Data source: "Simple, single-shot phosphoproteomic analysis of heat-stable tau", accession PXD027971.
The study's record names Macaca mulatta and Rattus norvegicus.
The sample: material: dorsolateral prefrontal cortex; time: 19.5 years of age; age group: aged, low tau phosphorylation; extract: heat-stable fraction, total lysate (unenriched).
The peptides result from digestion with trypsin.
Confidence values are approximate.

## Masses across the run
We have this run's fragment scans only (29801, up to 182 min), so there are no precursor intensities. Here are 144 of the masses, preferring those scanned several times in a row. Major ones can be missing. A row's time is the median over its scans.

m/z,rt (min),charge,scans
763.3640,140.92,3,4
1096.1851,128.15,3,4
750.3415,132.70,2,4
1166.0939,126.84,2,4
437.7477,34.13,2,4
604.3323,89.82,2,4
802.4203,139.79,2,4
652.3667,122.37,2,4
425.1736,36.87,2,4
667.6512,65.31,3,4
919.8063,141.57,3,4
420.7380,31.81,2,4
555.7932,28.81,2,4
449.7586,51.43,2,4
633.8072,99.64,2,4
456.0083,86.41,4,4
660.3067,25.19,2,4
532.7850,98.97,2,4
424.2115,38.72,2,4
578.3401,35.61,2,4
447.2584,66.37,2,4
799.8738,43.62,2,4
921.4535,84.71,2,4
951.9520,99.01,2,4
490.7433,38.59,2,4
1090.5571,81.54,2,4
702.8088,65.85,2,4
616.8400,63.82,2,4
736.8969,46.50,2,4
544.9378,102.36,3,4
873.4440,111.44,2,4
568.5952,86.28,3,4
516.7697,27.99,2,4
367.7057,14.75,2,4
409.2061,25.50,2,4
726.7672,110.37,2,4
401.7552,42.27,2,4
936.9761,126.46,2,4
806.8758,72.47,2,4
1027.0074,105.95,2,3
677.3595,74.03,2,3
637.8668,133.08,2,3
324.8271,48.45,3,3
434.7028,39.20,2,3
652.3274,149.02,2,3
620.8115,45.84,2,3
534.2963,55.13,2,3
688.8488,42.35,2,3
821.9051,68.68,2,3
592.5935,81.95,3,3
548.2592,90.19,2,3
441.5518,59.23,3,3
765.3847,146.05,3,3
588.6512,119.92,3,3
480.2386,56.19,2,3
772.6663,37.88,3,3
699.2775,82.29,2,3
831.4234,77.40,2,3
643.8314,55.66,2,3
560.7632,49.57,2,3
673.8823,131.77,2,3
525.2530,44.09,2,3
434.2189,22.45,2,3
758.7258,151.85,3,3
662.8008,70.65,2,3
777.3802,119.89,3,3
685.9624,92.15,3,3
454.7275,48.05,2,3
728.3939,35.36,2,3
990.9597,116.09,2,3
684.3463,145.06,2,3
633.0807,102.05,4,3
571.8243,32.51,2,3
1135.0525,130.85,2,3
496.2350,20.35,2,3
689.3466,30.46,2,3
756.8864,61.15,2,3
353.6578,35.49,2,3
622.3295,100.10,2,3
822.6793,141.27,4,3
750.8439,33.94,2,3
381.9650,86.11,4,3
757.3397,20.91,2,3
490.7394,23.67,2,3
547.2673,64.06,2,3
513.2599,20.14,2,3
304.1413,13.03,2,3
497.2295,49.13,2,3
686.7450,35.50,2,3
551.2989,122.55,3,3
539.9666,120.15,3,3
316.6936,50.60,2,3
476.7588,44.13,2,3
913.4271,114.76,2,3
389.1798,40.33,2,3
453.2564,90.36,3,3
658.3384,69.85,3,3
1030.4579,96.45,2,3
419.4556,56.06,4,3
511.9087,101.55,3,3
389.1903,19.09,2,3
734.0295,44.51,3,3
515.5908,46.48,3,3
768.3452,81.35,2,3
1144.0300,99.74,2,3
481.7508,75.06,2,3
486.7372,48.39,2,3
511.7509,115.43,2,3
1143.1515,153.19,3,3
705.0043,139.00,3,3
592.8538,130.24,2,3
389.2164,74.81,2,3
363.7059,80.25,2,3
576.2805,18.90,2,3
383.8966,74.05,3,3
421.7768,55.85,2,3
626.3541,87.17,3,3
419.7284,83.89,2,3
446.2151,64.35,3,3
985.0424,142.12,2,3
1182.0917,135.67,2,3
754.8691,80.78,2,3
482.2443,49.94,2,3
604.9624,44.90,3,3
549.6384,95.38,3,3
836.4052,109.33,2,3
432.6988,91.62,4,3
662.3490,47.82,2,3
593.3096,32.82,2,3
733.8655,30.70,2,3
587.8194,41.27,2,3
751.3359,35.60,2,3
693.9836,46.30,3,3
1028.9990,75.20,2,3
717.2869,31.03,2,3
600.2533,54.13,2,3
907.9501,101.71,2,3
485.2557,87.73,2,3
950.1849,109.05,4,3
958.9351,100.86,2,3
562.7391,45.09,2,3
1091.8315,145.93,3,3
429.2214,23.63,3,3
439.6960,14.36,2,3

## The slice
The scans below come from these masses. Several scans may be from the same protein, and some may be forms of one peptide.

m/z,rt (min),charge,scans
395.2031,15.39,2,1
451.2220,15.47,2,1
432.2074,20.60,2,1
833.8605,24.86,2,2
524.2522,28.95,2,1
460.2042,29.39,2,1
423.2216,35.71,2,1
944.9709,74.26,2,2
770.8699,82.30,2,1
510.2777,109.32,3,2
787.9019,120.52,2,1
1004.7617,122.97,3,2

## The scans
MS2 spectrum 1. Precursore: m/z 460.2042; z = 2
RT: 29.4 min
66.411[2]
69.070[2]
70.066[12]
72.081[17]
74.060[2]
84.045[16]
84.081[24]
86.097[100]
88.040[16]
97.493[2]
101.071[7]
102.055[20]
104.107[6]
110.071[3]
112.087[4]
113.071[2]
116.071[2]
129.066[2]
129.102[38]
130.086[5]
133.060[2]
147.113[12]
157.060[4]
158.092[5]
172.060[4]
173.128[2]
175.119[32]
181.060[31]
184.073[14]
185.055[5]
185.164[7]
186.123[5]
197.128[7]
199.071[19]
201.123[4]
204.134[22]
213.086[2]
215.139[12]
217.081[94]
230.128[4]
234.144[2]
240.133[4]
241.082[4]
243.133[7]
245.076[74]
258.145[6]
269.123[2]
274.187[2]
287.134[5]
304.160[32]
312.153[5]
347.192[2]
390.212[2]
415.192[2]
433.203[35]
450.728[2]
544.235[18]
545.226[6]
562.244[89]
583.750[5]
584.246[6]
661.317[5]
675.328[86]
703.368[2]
Peak identities: 84.045 (immonium E-H2O), 86.097 (immonium L/I), 88.040 (a(1)), 102.055 (immonium E), 112.087 (immonium R-NH3), 158.092 (y(1)-NH3), 175.119 (y(1)), 215.139 (int. EI-CO), 217.081 (a(2)), 243.133 (int. EI), 245.076 (b(2)), 287.134 (y(2)-NH3), 304.160 (y(2)), 415.192 (y(3)-H2O), 433.203 (y(3)), 544.235 (y(4)-H2O), 562.244 (y(4)), 675.328 (y(5))
Assignment: DEIEEER
Est. probability: 0.95
From: Complement component 1 Q subcomponent-binding protein, mitochondrial (C1QBP, H9FZ32)

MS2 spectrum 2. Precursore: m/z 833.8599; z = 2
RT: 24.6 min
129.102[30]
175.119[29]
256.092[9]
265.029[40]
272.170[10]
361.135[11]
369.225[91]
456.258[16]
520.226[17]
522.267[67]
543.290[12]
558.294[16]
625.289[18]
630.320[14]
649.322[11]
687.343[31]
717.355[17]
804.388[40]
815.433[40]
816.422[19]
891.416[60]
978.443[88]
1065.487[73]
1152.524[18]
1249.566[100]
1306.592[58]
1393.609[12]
Peak identities: 175.119 (y(1)), 256.092 (b(3)-H2O), 272.170 (y(2)), 361.135 (b(4)), 369.225 (y(3)), 456.258 (y(4)), 543.290 (y(5)), 625.289 (y(13) 2+), 630.320 (y(6)), 717.355 (y(7)), 804.388 (y(8)), 891.416 (y(9)), 978.443 (y(10)), 1065.487 (y(11)), 1152.524 (y(12)), 1249.566 (y(13)), 1306.592 (y(14)), 1393.609 (y(15))
Assignment: ASDSGPSSSSSSSSSPPR
Est. probability: 0.99
From: Drebrin (DBN1, F6WFH5)

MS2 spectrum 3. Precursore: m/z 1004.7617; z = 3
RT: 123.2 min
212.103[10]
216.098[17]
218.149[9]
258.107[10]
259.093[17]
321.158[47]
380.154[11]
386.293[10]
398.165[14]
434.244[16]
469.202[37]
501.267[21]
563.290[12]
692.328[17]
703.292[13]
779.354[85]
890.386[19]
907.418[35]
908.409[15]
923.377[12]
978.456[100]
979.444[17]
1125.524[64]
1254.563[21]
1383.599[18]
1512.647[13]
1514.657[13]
Peak identities: 216.098 (int. SQ), 218.149 (y(2)), 258.107 (int. QE), 259.093 (int. EE), 321.158 (y(3)), 398.165 (b(4)-H2O), 434.244 (y(4)), 469.202 (b(5)-H2O), 563.290 (y(5)), 692.328 (y(6)), 703.292 (b(7)), 779.354 (y(7)), 890.386 (y(8)-NH3), 907.418 (y(8)), 923.377 (b(9)), 978.456 (y(9)), 1125.524 (y(10)), 1254.563 (y(11)), 1383.599 (y(12)), 1512.647 (y(13))
Assignment: EGTQASEGYFSQSQEEEFAQSEELCAK
Est. probability: 0.99
From: Drebrin (DBN1, F6WFH5)

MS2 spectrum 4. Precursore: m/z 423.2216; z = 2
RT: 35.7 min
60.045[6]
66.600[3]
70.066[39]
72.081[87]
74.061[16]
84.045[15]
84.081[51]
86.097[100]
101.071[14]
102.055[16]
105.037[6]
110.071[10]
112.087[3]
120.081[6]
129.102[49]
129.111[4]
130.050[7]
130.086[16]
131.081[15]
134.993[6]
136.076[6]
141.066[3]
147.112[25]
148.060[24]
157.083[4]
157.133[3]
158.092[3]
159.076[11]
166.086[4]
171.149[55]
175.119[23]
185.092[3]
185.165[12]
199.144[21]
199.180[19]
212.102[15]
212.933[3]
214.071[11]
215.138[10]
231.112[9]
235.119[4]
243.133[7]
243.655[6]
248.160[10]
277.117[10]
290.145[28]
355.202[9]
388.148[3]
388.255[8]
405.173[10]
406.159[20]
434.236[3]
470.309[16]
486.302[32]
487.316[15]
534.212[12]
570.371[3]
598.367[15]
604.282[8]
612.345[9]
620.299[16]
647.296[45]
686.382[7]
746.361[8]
Peak identities: 72.081 (immonium V), 84.045 (immonium E-H2O), 86.097 (immonium L/I), 102.055 (immonium E), 112.087 (immonium R-NH3), 129.111 (immonium R), 158.092 (y(1)-NH3), 171.149 (a(2)), 175.119 (y(1)), 199.144 (b(2)), 290.145 (y(2)), 388.148 (y(3)-NH3), 405.173 (y(3)), 534.212 (y(4)), 647.296 (y(5)), 746.361 (y(6))
Assignment: VVIEDDR
Est. probability: 0.99
From: Calcium/calmodulin-dependent protein kinase II inhibitor 2 (Camk2n2, Q9Z2N6, Rattus norvegicus) (or a close relative)

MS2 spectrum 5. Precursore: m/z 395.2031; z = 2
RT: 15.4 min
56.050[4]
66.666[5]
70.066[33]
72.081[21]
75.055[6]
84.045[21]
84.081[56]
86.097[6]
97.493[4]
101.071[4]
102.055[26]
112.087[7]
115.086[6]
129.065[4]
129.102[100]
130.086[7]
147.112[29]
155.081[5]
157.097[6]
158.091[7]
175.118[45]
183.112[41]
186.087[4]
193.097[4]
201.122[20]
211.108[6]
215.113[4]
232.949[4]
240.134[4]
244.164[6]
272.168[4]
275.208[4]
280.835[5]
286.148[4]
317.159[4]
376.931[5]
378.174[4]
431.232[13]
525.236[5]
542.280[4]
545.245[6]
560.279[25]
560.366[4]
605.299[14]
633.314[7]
Peak identities: no assignments
Assignment: no reliable match

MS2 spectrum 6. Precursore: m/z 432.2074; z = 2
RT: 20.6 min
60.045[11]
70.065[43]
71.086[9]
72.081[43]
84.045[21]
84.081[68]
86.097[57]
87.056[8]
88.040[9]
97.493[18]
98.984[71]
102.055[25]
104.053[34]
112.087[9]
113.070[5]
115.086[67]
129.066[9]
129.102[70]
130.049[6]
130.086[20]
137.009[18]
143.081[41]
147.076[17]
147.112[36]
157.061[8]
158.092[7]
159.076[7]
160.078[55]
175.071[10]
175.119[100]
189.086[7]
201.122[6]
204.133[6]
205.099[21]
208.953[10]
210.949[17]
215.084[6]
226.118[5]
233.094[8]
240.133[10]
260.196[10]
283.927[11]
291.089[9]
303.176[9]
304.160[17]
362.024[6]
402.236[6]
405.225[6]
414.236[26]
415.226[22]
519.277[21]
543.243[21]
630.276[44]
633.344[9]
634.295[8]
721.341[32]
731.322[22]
Peak identities: 60.045 (immonium S), 84.081 (immonium K-NH3), 86.097 (immonium L/I), 88.040 (immonium D), 115.086 (a(2)), 129.102 (y(1)-H2O), 130.086 (y(1)-NH3), 143.081 (b(2)), 147.112 (y(1)), 260.196 (y(2)), 519.277 (y(5)), 634.295 (y(6)), 721.341 (y(7))
Assignment: AASDDGSLK
Est. probability: 0.80
From: Unconventional myosin-XVIIIa (MYO18A, A0A5F8A5T5), if the peptide is right

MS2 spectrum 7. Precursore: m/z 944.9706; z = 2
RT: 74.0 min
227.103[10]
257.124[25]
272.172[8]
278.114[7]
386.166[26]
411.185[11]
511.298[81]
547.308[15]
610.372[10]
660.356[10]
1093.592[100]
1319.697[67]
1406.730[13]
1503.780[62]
Peak identities: 227.103 (int. EP), 257.124 (b(3)), 272.172 (y(2)), 386.166 (b(4)), 411.185 (int. EPSP), 511.298 (y(5)), 547.308 (y(11) 2+), 610.372 (y(6)), 660.356 (y(13) 2+), 1093.592 (y(11)), 1319.697 (y(13)), 1406.730 (y(14)), 1503.780 (y(15))
Assignment: AGQEPSPEPGTEVVPAAPR
Est. probability: 0.90
From: FLYWCH family member 2 (FLYWCH2, A0A5F8ALW1)

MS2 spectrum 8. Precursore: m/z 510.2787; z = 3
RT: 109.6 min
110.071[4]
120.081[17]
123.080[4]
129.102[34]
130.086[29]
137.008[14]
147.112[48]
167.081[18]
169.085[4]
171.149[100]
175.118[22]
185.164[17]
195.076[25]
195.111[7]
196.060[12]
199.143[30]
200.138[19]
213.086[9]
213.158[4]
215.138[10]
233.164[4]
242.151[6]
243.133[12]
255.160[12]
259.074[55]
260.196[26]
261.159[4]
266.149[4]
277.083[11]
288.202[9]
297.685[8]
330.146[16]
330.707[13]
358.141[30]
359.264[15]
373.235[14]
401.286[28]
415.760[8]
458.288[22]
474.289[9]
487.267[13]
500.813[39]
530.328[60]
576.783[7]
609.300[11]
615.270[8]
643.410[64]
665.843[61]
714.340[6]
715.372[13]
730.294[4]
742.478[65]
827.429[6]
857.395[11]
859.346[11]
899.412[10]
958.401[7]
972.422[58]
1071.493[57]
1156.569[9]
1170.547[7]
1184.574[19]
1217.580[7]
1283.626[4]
Peak identities: 129.102 (y(1)-H2O), 130.086 (y(1)-NH3), 147.112 (y(1)), 171.149 (a(2)), 199.143 (b(2)), 260.196 (y(2)), 359.264 (y(3)), 474.289 (y(4)), 487.267 (y(8) 2+), 576.783 (b(10)-H2O 2+), 609.300 (y(10) 2+), 665.843 (y(11) 2+), 715.372 (y(12) 2+), 827.429 (b(7)), 1170.547 (b(10)), 1217.580 (y(10))
Assignment: VVIEDDRIDDVLK
Est. probability: 0.99
From: Calcium/calmodulin-dependent protein kinase II inhibitor 2 (Camk2n2, Q9Z2N6, Rattus norvegicus) (or a close relative)

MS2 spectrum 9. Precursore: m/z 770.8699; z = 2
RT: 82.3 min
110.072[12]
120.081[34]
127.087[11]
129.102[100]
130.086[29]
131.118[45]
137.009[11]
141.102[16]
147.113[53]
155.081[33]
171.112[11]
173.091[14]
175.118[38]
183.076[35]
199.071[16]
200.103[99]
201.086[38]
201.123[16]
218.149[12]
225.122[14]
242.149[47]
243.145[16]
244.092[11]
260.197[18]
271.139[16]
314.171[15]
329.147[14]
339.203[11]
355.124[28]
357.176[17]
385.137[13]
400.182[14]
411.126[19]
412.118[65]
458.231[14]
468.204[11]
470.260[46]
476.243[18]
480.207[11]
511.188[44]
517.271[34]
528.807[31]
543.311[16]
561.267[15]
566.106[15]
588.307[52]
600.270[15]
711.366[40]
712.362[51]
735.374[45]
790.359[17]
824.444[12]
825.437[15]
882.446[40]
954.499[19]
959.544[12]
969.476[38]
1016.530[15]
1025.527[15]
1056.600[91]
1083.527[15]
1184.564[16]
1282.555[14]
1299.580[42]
Peak identities: 120.081 (immonium F), 129.102 (y(1)-H2O), 130.086 (y(1)-NH3), 147.113 (y(1)), 201.123 (y(2)-NH3), 218.149 (y(2)), 225.122 (b(2)-NH3), 242.149 (b(2)), 357.176 (b(3)), 517.271 (y(5)), 588.307 (y(6)), 735.374 (y(7)), 882.446 (y(8)), 969.476 (y(9)), 1083.527 (y(10)), 1184.564 (y(11)), 1282.555 (y(12)-NH3), 1299.580 (y(12))
Assignment: LQDTNSFFAGNQAK
Est. probability: 0.99
From: Calcium/calmodulin-dependent protein kinase II inhibitor 2 (Camk2n2, Q9Z2N6, Rattus norvegicus)

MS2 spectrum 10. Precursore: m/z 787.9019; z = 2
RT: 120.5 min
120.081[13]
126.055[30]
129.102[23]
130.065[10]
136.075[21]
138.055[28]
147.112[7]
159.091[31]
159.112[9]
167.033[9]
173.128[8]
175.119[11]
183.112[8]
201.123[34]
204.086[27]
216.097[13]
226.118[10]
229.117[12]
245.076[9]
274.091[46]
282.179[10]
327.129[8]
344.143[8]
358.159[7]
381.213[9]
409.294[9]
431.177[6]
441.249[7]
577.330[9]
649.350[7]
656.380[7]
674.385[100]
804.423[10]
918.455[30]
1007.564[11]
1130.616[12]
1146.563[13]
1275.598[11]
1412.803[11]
Peak identities: 120.081 (immonium F), 129.102 (y(1)-H2O), 147.112 (y(1)), 173.128 (a(2)), 183.112 (b(2)-H2O), 201.123 (b(2)), 229.117 (int. VE), 245.076 (int. ED), 282.179 (b(3)-H2O), 344.143 (int. VED), 358.159 (int. EDI), 381.213 (y(3)), 431.177 (int. SVED), 441.249 (int. PPVF), 577.330 (y(5)), 656.380 (y(6)-H2O), 674.385 (y(6)), 918.455 (y(8)), 1146.563 (y(10)), 1275.598 (y(11))
Assignment: ISVEDIDEPPVFSK
Est. probability: 0.99
From: Cadherin 9 (CDH9, F7GUW1)

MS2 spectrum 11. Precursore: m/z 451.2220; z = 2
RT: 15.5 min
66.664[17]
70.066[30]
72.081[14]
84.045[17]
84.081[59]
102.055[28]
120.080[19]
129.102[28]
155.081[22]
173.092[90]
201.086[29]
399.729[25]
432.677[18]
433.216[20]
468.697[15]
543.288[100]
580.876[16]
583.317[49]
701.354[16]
Peak identities: 70.066 (immonium P), 84.045 (immonium E-H2O), 84.081 (immonium K-NH3), 102.055 (immonium E), 129.102 (y(1)-H2O), 173.092 (a(2)), 201.086 (b(2)), 543.288 (y(5)), 701.354 (y(7))
Assignment: AEGTPNQGK
Est. probability: 0.60
From: Ribosome-binding protein 1 (RRBP1, F6T1R6), if the peptide is right

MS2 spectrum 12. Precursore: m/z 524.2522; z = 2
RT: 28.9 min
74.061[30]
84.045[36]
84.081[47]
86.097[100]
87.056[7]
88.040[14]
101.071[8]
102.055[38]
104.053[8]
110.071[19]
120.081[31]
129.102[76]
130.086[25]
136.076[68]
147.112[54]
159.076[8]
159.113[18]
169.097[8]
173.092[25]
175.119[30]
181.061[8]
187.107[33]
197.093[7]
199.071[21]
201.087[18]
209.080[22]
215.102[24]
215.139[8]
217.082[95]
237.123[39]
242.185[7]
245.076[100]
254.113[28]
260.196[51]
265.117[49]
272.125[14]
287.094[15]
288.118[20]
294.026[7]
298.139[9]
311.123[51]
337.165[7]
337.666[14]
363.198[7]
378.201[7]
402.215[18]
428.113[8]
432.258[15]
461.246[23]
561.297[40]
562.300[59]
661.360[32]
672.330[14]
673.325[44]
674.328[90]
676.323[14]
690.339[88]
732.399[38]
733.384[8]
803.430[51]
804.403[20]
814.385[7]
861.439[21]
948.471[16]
Relative to scan 1, the neutral mass is about 128.10 Da heavier. Shared peaks include scan 1's b(2). Shifted by that mass: scan 1's y(2) to 432.258 (y(3) here), y(3) to 561.297 (y(4) here), y(4) to 690.339 (y(5) here), y(5) to 803.430 (y(6) here).
Peak identities: 84.045 (immonium E-H2O), 84.081 (immonium K-NH3), 86.097 (immonium L/I), 88.040 (a(1)), 102.055 (immonium E), 129.102 (y(1)-H2O), 130.086 (y(1)-NH3), 147.112 (y(1)), 217.082 (a(2)), 245.076 (b(2)), 402.215 (y(6) 2+), 432.258 (y(3)), 561.297 (y(4)), 672.330 (y(5)-H2O), 690.339 (y(5)), 803.430 (y(6))
Assignment: DEIEEERK
Est. probability: 0.99
From: Complement component 1 Q subcomponent-binding protein, mitochondrial (C1QBP, H9FZ32)

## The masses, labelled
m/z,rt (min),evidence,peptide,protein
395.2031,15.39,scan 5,not assigned,-
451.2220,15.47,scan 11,AEGTPNQGK (uncertain),"RRBP1, if the peptide is right"
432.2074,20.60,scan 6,AASDDGSLK (uncertain),"MYO18A, if the peptide is right"
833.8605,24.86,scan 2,ASDSGPSSSSSSSSSPPR,DBN1
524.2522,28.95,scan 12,DEIEEERK,C1QBP
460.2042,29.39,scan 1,DEIEEER,C1QBP
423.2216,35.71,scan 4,VVIEDDR,Camk2n2 (or a close relative)
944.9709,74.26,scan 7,AGQEPSPEPGTEVVPAAPR,FLYWCH2
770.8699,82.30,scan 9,LQDTNSFFAGNQAK,Camk2n2
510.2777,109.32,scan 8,VVIEDDRIDDVLK,Camk2n2 (or a close relative)
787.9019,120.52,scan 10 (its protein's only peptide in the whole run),ISVEDIDEPPVFSK,CDH9 (rests on one peptide)
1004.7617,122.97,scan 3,EGTQASEGYFSQSQEEEFAQSEELCAK,DBN1

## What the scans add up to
- Scans 1 and 12: 2 peptides of Complement component 1 Q subcomponent-binding protein, mitochondrial (C1QBP, H9FZ32). These scans cover residues 88-95 of its 281 residues.
- Scans 2 and 3: 2 peptides of Drebrin (DBN1, F6WFH5). These scans cover residues 328-345 and 635-661 of its 695 residues.
- Scans 4, 8 and 9: 3 peptides of Calcium/calmodulin-dependent protein kinase II inhibitor 2 (Camk2n2, Q9Z2N6, Rattus norvegicus). These scans cover residues 30-43 and 57-69 of its 79 residues. 2 of the peptides could also come from a close relative.